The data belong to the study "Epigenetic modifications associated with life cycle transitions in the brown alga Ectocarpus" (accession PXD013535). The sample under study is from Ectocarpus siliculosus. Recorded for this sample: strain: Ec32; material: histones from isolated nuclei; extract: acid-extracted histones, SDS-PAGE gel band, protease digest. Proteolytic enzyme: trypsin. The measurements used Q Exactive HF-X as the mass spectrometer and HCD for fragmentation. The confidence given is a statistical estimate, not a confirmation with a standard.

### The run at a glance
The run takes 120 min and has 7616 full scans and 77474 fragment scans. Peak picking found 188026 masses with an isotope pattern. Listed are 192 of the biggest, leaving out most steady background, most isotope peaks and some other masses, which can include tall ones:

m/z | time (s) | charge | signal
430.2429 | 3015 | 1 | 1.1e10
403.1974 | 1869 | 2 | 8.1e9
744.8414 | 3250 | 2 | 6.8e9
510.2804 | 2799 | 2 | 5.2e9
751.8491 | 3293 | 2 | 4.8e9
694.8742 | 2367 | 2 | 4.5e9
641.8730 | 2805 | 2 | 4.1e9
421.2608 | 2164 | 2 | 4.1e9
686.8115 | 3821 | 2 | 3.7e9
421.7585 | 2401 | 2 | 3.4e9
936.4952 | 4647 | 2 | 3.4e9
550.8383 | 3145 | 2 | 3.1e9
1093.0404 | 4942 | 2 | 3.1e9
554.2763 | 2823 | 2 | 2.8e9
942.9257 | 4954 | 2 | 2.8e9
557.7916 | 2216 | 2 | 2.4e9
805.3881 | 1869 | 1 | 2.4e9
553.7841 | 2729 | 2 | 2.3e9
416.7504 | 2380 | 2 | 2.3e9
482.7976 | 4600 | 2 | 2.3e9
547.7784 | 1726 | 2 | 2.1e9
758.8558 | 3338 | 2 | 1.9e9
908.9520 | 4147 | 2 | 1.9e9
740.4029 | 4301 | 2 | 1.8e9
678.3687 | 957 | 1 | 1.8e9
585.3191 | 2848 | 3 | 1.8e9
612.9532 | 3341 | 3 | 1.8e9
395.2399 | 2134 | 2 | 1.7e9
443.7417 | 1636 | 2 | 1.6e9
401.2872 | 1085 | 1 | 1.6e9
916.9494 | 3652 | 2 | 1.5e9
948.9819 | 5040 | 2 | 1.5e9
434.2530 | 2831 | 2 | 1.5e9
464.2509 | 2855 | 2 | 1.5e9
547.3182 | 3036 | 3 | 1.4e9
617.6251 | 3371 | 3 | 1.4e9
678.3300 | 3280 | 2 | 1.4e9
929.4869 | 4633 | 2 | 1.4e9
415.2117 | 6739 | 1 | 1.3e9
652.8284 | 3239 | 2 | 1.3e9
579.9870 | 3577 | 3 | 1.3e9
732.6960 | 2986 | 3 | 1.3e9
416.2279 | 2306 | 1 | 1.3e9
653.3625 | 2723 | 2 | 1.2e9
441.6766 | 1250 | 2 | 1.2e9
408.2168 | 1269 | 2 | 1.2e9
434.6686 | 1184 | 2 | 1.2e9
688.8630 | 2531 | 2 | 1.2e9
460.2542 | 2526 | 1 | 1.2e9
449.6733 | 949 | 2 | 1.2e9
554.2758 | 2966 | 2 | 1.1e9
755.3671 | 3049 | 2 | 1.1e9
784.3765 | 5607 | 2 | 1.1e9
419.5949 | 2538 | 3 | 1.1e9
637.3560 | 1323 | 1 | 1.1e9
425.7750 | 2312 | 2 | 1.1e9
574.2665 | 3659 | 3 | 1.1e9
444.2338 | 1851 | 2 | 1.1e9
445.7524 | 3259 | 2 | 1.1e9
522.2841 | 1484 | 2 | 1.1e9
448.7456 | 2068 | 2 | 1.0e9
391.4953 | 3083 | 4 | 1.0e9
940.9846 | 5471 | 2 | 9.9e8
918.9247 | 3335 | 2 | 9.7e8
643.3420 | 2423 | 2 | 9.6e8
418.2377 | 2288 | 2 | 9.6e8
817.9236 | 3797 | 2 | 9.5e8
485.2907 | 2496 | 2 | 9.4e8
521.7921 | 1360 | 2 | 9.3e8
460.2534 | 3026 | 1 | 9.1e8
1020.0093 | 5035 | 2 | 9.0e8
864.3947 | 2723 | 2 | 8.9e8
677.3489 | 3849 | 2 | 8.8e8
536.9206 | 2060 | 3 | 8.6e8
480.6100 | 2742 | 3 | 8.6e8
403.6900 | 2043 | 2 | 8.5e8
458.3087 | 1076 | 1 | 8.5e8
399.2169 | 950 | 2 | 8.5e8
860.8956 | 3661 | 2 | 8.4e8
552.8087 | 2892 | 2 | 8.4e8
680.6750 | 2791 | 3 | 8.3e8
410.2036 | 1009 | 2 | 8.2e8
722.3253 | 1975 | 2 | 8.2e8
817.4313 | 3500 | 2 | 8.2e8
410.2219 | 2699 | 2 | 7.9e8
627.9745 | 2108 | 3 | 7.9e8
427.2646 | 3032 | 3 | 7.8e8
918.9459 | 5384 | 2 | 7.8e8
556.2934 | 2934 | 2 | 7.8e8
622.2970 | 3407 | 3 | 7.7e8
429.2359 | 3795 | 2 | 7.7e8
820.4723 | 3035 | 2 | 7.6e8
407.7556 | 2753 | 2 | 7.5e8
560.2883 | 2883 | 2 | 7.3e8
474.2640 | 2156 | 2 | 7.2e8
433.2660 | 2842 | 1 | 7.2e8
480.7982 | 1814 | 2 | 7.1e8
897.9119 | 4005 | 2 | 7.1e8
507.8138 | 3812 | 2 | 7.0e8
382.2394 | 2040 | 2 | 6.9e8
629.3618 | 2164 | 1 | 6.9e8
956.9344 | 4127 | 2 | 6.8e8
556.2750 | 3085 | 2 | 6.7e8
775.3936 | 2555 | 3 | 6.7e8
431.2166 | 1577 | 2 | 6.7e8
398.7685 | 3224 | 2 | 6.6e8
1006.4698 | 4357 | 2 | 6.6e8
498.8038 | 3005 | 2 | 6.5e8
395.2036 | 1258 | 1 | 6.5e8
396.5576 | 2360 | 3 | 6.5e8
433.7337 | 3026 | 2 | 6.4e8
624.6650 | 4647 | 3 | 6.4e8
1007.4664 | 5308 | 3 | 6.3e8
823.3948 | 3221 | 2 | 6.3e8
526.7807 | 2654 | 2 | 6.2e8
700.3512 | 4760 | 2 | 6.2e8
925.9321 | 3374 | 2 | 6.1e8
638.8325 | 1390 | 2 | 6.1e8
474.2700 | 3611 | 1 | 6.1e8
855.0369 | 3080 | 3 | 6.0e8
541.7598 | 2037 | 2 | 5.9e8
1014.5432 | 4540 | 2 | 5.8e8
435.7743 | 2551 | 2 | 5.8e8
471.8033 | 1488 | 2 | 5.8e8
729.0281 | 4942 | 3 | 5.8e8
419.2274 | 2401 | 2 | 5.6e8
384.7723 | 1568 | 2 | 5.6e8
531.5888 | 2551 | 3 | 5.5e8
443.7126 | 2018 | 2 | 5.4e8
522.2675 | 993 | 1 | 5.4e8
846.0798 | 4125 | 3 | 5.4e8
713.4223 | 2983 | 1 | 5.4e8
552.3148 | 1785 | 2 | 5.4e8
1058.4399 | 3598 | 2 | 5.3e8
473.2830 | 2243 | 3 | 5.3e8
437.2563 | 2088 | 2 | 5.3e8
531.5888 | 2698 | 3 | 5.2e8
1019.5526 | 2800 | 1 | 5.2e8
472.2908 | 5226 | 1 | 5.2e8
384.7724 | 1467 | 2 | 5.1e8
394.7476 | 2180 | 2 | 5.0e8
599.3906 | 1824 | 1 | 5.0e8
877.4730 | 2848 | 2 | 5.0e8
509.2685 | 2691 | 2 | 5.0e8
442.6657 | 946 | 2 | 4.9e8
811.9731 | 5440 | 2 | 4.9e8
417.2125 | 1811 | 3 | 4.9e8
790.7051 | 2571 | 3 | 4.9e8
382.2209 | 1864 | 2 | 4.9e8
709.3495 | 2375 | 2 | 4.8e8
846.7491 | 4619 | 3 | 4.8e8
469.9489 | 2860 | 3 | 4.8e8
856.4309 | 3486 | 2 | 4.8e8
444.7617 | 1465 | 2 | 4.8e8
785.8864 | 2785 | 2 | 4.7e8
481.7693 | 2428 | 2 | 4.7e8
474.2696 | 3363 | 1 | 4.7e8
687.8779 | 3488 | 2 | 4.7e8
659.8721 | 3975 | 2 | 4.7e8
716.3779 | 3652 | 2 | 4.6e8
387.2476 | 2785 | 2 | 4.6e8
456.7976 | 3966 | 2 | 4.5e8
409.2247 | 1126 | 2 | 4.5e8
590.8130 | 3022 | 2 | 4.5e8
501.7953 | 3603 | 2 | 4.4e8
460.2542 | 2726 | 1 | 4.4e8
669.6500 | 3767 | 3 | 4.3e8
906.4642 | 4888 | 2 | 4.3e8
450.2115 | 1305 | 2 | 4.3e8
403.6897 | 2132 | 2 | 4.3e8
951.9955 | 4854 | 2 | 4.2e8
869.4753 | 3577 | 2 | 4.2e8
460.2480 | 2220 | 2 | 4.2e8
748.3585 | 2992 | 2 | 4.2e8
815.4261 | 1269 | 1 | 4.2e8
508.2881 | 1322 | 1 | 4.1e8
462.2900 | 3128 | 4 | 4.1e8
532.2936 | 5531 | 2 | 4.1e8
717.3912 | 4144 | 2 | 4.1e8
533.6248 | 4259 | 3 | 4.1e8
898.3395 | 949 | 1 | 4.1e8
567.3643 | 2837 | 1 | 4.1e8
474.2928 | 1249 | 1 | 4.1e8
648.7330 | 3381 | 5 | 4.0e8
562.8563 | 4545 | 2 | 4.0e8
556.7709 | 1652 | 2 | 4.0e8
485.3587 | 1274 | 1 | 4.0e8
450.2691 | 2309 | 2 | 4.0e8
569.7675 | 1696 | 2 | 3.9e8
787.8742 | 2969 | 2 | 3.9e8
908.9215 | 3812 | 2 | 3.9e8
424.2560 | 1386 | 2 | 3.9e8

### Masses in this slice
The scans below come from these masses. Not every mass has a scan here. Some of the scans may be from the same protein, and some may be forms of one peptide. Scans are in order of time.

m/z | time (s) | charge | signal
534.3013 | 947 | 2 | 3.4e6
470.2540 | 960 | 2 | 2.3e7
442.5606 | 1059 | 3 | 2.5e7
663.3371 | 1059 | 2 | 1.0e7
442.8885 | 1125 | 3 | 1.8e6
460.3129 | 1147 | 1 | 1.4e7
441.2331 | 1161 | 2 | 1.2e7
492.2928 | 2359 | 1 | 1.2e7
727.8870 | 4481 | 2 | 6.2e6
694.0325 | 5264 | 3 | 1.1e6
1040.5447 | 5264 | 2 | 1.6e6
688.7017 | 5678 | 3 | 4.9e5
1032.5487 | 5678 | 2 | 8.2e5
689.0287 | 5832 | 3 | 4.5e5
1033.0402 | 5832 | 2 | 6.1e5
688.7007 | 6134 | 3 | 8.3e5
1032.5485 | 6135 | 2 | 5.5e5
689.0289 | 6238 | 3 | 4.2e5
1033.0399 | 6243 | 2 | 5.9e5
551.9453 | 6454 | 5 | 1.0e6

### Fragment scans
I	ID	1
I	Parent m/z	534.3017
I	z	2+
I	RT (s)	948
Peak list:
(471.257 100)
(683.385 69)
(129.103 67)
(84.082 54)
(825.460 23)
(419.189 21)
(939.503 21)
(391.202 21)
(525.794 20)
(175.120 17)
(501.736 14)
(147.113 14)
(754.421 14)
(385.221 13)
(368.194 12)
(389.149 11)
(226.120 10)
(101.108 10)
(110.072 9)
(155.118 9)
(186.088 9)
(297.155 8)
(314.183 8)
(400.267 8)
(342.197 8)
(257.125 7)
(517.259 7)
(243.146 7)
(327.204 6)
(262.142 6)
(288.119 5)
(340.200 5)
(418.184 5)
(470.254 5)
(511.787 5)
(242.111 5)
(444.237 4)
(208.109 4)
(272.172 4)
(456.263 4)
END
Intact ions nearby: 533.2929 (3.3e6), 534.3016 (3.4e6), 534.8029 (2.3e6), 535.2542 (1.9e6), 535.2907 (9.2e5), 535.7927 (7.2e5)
Suggested sequence: KNAAPGEKPR 99%
Source protein: Ribosomal protein S15 (Esi_0033_0018, D7FXQ7)
Fragment assignments: y1 175.120, y2 272.172, y3 400.267, y6 683.385, y6++ 342.197, y7 754.421, y8 825.460, y9 939.503, y9++ 470.254, b2 243.146, b3 314.183, b4 385.221, b2-NH3 226.120, b3-NH3 297.155, b4-NH3 368.194, a1 101.108, parent-NH3++ 525.794, internal-NAA 257.125, imm K-NH3 84.082

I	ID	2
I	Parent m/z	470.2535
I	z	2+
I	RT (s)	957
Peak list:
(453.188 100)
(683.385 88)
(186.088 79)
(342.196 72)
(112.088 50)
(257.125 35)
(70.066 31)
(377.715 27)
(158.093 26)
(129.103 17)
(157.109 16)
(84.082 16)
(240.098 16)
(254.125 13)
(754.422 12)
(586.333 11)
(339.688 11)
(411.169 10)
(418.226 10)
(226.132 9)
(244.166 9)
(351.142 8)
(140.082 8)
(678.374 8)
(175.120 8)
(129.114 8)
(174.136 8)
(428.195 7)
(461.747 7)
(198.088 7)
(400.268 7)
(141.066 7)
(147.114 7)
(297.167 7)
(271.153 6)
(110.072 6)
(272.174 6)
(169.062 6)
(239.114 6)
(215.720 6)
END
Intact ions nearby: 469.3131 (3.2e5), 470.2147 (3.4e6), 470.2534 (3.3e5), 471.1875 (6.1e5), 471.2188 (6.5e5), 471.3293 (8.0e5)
Relative to scan 1, this peptide measures about 128.10 Da lighter. Recurring here: scan 1's y1, y2, y3, y6, y6++ and y7. Moved by the same mass: scan 1's b3 to 186.088 (b2 here), b4 to 257.125 (b3 here).
Suggested sequence: NAAPGEKPR 99%
Source protein: Ribosomal protein S15 (Esi_0033_0018, D7FXQ7)
Fragment assignments: y1 175.120, y2 272.174, y3 400.268, y5 586.333, y6 683.385, y6++ 342.196, y7 754.422, y7++ 377.715, b2 186.088, b3 257.125, y1-H2O 157.109, b2-NH3 169.062, b3-H2O 239.114, b3-NH3 240.098, a2 158.093, parent-NH3++ 461.747, imm P 70.066, imm K-NH3 84.082, imm R-NH3 112.088, imm R 129.114

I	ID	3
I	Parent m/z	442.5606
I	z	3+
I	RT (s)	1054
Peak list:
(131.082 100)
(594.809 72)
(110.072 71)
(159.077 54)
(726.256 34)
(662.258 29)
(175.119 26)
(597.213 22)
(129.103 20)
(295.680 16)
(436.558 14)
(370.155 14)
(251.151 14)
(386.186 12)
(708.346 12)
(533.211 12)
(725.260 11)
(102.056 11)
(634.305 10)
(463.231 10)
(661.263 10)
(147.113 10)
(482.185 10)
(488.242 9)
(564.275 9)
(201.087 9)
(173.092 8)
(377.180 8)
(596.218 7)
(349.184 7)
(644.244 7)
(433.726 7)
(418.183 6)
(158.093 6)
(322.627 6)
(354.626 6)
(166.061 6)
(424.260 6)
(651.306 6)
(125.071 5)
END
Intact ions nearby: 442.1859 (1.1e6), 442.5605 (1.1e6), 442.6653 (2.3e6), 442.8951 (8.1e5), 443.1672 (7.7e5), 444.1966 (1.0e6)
Suggested sequence: HGRPGIGSTNSSR 99%
Source protein: Ribosomal protein S15 (Esi_0033_0018, D7FXQ7)
Fragment assignments: y1 175.119, y3 349.184, y4 463.231, y5 564.275, y6 651.306, y10++ 488.242, y12++ 594.809, y1-NH3 158.093, parent-H2O+++ 436.558, imm H 110.072

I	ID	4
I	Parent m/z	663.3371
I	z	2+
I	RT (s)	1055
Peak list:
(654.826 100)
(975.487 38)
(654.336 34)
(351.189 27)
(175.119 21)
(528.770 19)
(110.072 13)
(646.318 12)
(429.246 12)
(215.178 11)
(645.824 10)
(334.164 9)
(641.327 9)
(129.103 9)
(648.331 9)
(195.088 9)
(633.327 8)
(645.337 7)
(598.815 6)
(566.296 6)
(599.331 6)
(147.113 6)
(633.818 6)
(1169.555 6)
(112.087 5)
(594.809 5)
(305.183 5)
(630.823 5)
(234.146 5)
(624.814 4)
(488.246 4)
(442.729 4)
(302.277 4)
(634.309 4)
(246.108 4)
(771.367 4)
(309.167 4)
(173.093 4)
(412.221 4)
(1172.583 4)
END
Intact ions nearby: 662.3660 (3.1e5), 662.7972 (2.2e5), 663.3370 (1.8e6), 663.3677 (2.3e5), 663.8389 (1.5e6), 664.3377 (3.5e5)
The same neutral mass as scan 3, at another charge and at about the same time. Recurring here: scan 3's y1, y10++ and y12++.
Suggested sequence: HGRPGIGSTNSSR 90%
Source protein: Ribosomal protein S15 (Esi_0033_0018, D7FXQ7)
Fragment assignments: y1 175.119, y10 975.487, y10++ 488.246, y11++ 566.296, y12++ 594.809, b2 195.088, b3 351.189, b3-NH3 334.164, parent-H2O++ 654.336, parent-NH3++ 654.826, internal-GST 246.108, internal-PGIGS 412.221, imm H 110.072, imm R-NH3 112.087

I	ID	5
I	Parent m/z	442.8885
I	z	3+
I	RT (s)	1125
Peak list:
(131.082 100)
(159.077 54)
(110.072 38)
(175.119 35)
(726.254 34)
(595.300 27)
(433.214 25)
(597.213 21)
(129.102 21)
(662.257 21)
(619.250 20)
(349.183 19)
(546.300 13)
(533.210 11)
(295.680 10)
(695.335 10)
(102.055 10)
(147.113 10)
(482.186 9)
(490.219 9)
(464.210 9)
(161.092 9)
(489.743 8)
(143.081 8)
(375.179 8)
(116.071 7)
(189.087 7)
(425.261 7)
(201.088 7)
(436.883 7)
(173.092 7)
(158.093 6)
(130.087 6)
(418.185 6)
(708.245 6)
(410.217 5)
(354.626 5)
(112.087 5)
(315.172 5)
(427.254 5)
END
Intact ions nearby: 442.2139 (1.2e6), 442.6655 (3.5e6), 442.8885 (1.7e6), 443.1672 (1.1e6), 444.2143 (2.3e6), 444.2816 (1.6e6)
Against scan 3, the neutral mass is about 0.98 Da heavier. Shared peaks include scan 3's y1 and y3. Shifted by that mass, divided by the ion's charge: scan 3's y4 to 464.210, y12++ to 595.300.
Suggested sequence: HGRPGIGSTN(deam)SSR 70%
Source protein: Ribosomal protein S15 (Esi_0033_0018, D7FXQ7), if the peptide is right
Fragment assignments: y1 175.119, y3 349.183, y4 464.210, y12++ 595.300, b10++ 489.743, y1-NH3 158.093, parent-H2O+++ 436.883, imm H 110.072, imm R-NH3 112.087

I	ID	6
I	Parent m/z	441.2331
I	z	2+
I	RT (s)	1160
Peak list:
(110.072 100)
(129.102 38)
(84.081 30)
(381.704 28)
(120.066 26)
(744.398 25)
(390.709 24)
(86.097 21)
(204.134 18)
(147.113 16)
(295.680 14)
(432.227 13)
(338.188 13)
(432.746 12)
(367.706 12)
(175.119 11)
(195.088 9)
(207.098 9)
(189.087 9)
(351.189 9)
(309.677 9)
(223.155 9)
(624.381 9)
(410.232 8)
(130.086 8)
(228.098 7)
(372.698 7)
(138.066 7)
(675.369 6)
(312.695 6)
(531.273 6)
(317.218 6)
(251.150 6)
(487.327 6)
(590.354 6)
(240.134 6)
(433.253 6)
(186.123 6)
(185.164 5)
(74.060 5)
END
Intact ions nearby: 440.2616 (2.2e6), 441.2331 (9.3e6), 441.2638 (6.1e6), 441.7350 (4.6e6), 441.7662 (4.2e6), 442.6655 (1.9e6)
Relative to scan 4, the neutral mass is about 444.21 Da lighter. Recurring here: that scan's b2 and b3. Moved by the same mass: that scan's y10 to 531.273 (y6 here).
Suggested sequence: HGRPGIGST 99%
Source protein: Ribosomal protein S15 (Esi_0033_0018, D7FXQ7)
Fragment assignments: y1 120.066, y2 207.098, y6 531.273, y8 744.398, b2 195.088, b3 351.189, b6++ 309.677, b7 675.369, b7++ 338.188, b8++ 381.704, y2-H2O 189.087, parent-H2O++ 432.227, imm T 74.060, imm L/I 86.097, imm H 110.072

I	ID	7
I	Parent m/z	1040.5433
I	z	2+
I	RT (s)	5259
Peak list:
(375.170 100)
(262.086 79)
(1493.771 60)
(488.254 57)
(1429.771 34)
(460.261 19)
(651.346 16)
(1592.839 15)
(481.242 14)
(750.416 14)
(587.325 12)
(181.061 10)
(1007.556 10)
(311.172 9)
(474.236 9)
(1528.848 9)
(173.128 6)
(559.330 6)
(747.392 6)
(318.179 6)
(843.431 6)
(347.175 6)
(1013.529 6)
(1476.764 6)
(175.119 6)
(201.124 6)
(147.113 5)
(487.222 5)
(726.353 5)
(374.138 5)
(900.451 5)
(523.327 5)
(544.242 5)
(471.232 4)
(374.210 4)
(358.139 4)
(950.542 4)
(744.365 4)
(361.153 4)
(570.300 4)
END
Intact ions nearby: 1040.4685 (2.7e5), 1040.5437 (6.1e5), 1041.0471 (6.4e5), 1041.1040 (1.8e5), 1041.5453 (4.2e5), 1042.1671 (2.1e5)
Suggested sequence: NM(ox)LIVPEM(ox)IGSIVGIYNGK 99%
Source protein: Ribosomal protein S15 (Esi_0033_0018, D7FXQ7)
Fragment assignments: y1 147.113, y3 318.179, y4 481.242, y6 651.346, y7 750.416, y9 950.542, y10 1007.556, y14 1493.771, y14++ 747.392, y15 1592.839, b2 262.086, b3 375.170, b4 488.254, b5 587.325, y14-CH4SO 1429.771, y15-CH4SO 1528.848, b3-CH4SO 311.172, b4-NH3 471.232, b5-CH4SO 523.327, b5-NH3 570.300, a3 347.175, a4 460.261, a5 559.330, internal-SI-CO 173.128, internal-SI 201.124, internal-PEM(ox) 374.138, internal-M(ox)LI 374.210, internal-PEM(ox)I 487.222, internal-PEM(ox)IG 544.242

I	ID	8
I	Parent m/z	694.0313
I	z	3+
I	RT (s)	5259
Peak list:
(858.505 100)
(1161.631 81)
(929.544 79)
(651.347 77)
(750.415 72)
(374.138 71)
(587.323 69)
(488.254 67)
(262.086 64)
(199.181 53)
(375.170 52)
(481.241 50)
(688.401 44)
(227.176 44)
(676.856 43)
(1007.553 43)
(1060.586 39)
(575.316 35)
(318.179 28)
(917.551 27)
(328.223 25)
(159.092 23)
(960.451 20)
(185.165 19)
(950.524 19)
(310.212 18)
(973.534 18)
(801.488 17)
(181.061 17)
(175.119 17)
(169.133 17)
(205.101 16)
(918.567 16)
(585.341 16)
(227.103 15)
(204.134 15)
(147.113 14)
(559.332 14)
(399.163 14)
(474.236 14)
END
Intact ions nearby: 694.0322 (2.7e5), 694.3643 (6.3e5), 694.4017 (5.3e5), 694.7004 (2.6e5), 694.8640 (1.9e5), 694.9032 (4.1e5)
The same neutral mass as scan 7, at another charge and at about the same time. The peaks in common include scan 7's b5, y1, y3, y4, y6, y7, y9 and y10.
Suggested sequence: NM(ox)LIVPEM(ox)IGSIVGIYNGK 99%
Source protein: Ribosomal protein S15 (Esi_0033_0018, D7FXQ7)
Fragment assignments: y1 147.113, y2 204.134, y3 318.179, y4 481.241, y6 651.347, y7 750.415, y9 950.524, y10 1007.553, b2 262.086, b3 375.170, b4 488.254, b5 587.323, b8 960.451, a5 559.332, internal-IVP 310.212, internal-PEM(ox) 374.138

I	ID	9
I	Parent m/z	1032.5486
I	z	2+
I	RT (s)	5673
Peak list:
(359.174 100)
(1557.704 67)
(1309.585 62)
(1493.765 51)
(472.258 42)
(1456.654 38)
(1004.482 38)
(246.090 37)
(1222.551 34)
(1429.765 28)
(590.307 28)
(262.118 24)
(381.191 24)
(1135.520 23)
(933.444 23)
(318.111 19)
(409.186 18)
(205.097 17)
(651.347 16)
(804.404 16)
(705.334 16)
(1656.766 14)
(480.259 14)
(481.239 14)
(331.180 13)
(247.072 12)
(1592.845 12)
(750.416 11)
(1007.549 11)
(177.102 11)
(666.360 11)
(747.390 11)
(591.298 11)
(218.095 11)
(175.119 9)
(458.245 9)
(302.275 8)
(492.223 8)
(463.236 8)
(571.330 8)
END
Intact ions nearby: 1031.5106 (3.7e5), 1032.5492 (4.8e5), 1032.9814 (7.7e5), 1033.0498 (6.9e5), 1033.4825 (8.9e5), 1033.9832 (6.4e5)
Compared with scan 7, the neutral mass is about 15.99 Da lighter. Recurring here: that scan's y4, y6, y7, y10, y14, y14++ and y15. Shifted by that mass: scan 7's b2 to 246.090, b3 to 359.174, b4 to 472.258, b5 to 571.330.
Suggested sequence: NMLIVPEM(ox)IGSIVGIYNGK 90%
Source protein: Ribosomal protein S15 (Esi_0033_0018, D7FXQ7)
Fragment assignments: y4 481.239, y6 651.347, y7 750.416, y10 1007.549, y14 1493.765, y14++ 747.390, y15 1592.845, b2 246.090, b3 359.174, b4 472.258, b5 571.330, y14-CH4SO 1429.765, a2 218.095, a3 331.180

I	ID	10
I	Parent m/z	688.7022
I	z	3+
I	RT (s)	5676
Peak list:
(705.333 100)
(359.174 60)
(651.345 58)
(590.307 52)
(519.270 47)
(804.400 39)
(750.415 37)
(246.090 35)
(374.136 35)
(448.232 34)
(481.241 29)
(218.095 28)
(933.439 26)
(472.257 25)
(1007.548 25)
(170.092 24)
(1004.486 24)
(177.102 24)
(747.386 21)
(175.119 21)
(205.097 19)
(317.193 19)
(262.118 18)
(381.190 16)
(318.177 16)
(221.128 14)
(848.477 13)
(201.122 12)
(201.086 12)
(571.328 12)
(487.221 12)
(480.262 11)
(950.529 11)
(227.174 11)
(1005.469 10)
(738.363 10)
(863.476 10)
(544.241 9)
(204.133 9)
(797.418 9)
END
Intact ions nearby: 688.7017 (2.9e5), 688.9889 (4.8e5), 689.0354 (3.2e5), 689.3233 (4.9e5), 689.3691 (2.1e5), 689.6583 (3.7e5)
The same neutral mass as scan 9, in a different charge state and at about the same time. Recurring here: scan 9's b3, b4, b5, y4, y6, y7, y10 and y14++.
Suggested sequence: NMLIVPEM(ox)IGSIVGIYNGK 99%
Source protein: Ribosomal protein S15 (Esi_0033_0018, D7FXQ7)
Fragment assignments: y2 204.133, y3 318.177, y4 481.241, y6 651.345, y7 750.415, y9 950.529, y10 1007.548, y14++ 747.386, b2 246.090, b3 359.174, b4 472.257, b5 571.328, b7 797.418, a2 218.095, internal-PEM(ox) 374.136, internal-PEM(ox)I 487.221, internal-PEM(ox)IG 544.241

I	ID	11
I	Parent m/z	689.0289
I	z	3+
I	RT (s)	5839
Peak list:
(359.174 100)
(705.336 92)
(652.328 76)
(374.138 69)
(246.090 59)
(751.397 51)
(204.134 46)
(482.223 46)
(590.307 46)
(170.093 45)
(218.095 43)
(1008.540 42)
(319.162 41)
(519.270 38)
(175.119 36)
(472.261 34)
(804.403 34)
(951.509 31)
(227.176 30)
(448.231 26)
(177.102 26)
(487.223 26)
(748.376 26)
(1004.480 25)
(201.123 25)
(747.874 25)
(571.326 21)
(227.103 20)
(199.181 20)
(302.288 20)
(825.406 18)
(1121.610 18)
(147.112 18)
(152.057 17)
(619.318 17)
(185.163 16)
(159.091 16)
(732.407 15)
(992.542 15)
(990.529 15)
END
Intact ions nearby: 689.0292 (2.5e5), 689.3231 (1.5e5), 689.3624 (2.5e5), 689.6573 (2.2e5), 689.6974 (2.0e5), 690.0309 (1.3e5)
Compared with scan 10, this peptide measures about 0.98 Da heavier. The peaks in common include that scan's b2, b3, b4, b5 and y2. Shifted by that mass: scan 10's y3 to 319.162, y4 to 482.223, y6 to 652.328, y7 to 751.397, y9 to 951.509.
Suggested sequence: NMLIVPEM(ox)IGSIVGIYN(deam)GK 90% or NMLIVP(ox)EMIGSIVGIYN(deam)GK 5%
Source protein: Ribosomal protein S15 (Esi_0033_0018, D7FXQ7)
Fragment assignments under the best match: y1 147.112, y2 204.134, y3 319.162, y4 482.223, y6 652.328, y7 751.397, y9 951.509, y10 1008.540, y11 1121.610, y14++ 747.874, b2 246.090, b3 359.174, b4 472.261, b5 571.326, y10-H2O 990.529, a2 218.095, internal-LI-CO 199.181, internal-SI 201.123, internal-PE 227.103, internal-LI 227.176, internal-PEM(ox) 374.138, internal-PEM(ox)I 487.223, y14++ 13C 748.376

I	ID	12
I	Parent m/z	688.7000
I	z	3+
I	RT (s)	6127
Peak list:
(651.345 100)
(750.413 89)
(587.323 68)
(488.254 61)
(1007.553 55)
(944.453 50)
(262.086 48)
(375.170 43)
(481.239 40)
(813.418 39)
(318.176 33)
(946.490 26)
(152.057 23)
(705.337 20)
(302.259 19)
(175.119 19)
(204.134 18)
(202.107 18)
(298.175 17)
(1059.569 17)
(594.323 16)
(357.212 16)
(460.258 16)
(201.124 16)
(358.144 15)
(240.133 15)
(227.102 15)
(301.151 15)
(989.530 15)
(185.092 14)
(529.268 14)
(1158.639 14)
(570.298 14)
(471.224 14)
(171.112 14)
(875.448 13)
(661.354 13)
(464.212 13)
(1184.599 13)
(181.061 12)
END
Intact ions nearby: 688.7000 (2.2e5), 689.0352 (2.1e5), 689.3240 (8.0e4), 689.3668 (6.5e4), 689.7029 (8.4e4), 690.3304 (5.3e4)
Same neutral mass as scan 9, in a different charge state, but 8 min later. A modification may sit on another residue here, which would move the fragments between the two sites. Shared peaks include scan 9's y4, y6, y7 and y10.
Suggested sequence: NM(ox)LIVPEMIGSIVGIYNGK 99%
Source protein: Ribosomal protein S15 (Esi_0033_0018, D7FXQ7)
Fragment assignments: y2 204.134, y3 318.176, y4 481.239, y5 594.323, y6 651.345, y7 750.413, y10 1007.553, b2 262.086, b3 375.170, b4 488.254, b5 587.323, b7 813.418, b8 944.453, y3-NH3 301.151, y4-NH3 464.212, y10-H2O 989.530, b3-NH3 358.144, b4-NH3 471.224, b5-NH3 570.298, a4 460.258, internal-IG 171.112, internal-SI 201.124, internal-PE 227.102, internal-GSIV 357.212

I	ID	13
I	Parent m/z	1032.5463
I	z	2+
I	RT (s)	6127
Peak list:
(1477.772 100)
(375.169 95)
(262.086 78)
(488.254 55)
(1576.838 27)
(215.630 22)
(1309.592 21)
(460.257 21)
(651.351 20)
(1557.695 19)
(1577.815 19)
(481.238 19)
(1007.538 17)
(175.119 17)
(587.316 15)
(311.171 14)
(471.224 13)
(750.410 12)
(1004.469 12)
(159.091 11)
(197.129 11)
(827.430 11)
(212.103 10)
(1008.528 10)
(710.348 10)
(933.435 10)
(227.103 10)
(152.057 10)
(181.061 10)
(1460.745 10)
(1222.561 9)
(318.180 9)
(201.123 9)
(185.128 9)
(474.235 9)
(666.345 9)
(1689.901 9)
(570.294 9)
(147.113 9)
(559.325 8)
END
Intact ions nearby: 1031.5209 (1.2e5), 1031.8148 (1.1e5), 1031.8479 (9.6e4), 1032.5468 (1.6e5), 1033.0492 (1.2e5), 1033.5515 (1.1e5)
Same neutral mass as scan 12, at another charge and at about the same time. The peaks in common include scan 12's b3, b4, b5, y3, y4, y6, y7 and y10.
Suggested sequence: NM(ox)LIVPEMIGSIVGIYNGK 99%
Source protein: Ribosomal protein S15 (Esi_0033_0018, D7FXQ7)
Fragment assignments: y1 147.113, y3 318.180, y4 481.238, y6 651.351, y7 750.410, y10 1007.538, y14 1477.772, y15 1576.838, y16 1689.901, b2 262.086, b3 375.169, b4 488.254, b5 587.316, y14-NH3 1460.745, b3-CH4SO 311.171, b4-NH3 471.224, b5-NH3 570.294, a4 460.257, a5 559.325, internal-VP 197.129, internal-SI 201.123, internal-PE 227.103

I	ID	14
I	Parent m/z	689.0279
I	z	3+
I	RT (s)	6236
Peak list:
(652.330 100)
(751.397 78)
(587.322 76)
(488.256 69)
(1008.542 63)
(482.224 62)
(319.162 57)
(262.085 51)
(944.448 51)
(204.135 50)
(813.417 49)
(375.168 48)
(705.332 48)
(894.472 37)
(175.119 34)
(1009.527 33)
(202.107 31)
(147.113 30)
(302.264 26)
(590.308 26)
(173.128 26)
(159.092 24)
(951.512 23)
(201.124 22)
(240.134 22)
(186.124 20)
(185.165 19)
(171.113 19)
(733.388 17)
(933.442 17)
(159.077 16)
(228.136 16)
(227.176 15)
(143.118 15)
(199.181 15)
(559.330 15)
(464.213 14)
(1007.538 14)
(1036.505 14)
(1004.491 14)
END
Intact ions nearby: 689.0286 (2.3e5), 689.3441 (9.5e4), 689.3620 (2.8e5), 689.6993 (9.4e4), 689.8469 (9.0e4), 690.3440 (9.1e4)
The same precursor as scan 11, but 7 min later. A modification may sit on another residue here, which would move the fragments between the two sites. Shared peaks include that scan's y1, y2, y3, y4, y6, y7, y9 and y10.
Suggested sequence: NM(ox)LIVPEMIGSIVGIYN(deam)GK 99%
Source protein: Ribosomal protein S15 (Esi_0033_0018, D7FXQ7)
Fragment assignments: y1 147.113, y2 204.135, y3 319.162, y4 482.224, y6 652.330, y7 751.397, y9 951.512, y10 1008.542, b2 262.085, b3 375.168, b4 488.256, b5 587.322, b7 813.417, b8 944.448, y2-H2O 186.124, y4-H2O 464.213, a5 559.330, internal-IG-CO 143.118, internal-IG 171.113, internal-SI-CO 173.128, internal-LI-CO 199.181, internal-SI 201.124, internal-LI 227.176

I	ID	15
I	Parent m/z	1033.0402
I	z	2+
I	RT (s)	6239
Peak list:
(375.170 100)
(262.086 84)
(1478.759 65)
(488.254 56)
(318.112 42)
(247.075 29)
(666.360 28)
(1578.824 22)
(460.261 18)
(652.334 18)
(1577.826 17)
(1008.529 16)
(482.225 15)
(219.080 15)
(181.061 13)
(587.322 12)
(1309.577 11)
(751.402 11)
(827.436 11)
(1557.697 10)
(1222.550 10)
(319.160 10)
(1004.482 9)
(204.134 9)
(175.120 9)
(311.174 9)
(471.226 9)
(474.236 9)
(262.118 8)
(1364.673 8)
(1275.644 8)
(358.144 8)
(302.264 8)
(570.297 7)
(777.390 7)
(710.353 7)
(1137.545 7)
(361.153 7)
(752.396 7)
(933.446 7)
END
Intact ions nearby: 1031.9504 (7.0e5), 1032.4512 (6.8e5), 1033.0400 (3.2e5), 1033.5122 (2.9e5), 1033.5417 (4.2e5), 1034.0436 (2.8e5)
The same neutral mass as scan 11, at another charge, but 7 min later. A modification may sit on another residue here, which would move the fragments between the two sites. Shared peaks include that scan's y2, y3, y4, y6, y7 and y10.
Suggested sequence: NM(ox)LIVPEMIGSIVGIYN(deam)GK 99%
Source protein: Ribosomal protein S15 (Esi_0033_0018, D7FXQ7)
Fragment assignments: y2 204.134, y3 319.160, y4 482.225, y6 652.334, y7 751.402, y10 1008.529, y14 1478.759, y15 1577.826, b2 262.086, b3 375.170, b4 488.254, b5 587.322, y13-NH3 1364.673, b3-CH4SO 311.174, b3-NH3 358.144, b4-NH3 471.226, b5-NH3 570.297, b6-H2O 666.360, a4 460.261, y15 13C 1578.824

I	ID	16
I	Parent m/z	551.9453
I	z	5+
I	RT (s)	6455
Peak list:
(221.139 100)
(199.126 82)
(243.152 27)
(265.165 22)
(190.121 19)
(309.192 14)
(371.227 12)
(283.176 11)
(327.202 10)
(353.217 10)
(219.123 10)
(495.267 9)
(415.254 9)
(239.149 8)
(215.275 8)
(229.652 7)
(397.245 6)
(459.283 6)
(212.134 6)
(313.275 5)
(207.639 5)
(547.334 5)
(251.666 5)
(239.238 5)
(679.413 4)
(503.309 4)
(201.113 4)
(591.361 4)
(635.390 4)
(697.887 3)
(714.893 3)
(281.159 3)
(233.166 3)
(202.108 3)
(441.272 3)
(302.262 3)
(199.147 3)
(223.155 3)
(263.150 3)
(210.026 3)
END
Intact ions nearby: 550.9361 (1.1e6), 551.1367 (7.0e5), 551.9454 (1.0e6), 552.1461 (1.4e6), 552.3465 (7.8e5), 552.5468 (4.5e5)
Suggested sequence: not identified

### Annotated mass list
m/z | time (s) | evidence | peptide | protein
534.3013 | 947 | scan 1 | KNAAPGEKPR | Ribosomal protein S15 (D7FXQ7)
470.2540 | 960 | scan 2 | NAAPGEKPR | Ribosomal protein S15 (D7FXQ7)
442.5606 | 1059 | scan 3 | HGRPGIGSTNSSR | Ribosomal protein S15 (D7FXQ7)
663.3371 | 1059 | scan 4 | HGRPGIGSTNSSR | Ribosomal protein S15 (D7FXQ7)
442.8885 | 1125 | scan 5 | HGRPGIGSTN(deam)SSR (uncertain) | Ribosomal protein S15 (D7FXQ7), if the peptide is right
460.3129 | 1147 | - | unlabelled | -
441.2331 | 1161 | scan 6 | HGRPGIGST | Ribosomal protein S15 (D7FXQ7)
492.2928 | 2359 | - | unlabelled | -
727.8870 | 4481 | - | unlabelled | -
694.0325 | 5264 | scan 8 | NM(ox)LIVPEM(ox)IGSIVGIYNGK | Ribosomal protein S15 (D7FXQ7)
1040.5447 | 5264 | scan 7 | NM(ox)LIVPEM(ox)IGSIVGIYNGK | Ribosomal protein S15 (D7FXQ7)
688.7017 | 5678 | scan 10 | NMLIVPEM(ox)IGSIVGIYNGK | Ribosomal protein S15 (D7FXQ7)
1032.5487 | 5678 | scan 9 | NMLIVPEM(ox)IGSIVGIYNGK | Ribosomal protein S15 (D7FXQ7)
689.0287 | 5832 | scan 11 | NMLIVPEM(ox)IGSIVGIYN(deam)GK (site uncertain) | Ribosomal protein S15 (D7FXQ7)
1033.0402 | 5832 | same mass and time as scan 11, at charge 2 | NMLIVPEM(ox)IGSIVGIYN(deam)GK (site uncertain) | Ribosomal protein S15 (D7FXQ7)
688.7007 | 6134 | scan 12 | NM(ox)LIVPEMIGSIVGIYNGK | Ribosomal protein S15 (D7FXQ7)
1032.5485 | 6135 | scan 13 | NM(ox)LIVPEMIGSIVGIYNGK | Ribosomal protein S15 (D7FXQ7)
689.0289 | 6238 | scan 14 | NM(ox)LIVPEMIGSIVGIYN(deam)GK | Ribosomal protein S15 (D7FXQ7)
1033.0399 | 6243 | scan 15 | NM(ox)LIVPEMIGSIVGIYN(deam)GK | Ribosomal protein S15 (D7FXQ7)
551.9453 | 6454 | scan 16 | unlabelled | -

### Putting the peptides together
- Scans 1, 2, 3, 4, 6, 7, 8, 9, 10, 11, 12, 13, 14 and 15: 5 peptides of Ribosomal protein S15 (Esi_0033_0018, D7FXQ7). These scans cover residues 36-45, 53-71 and 99-111 of its 116 residues. Scan 5 may belong here too.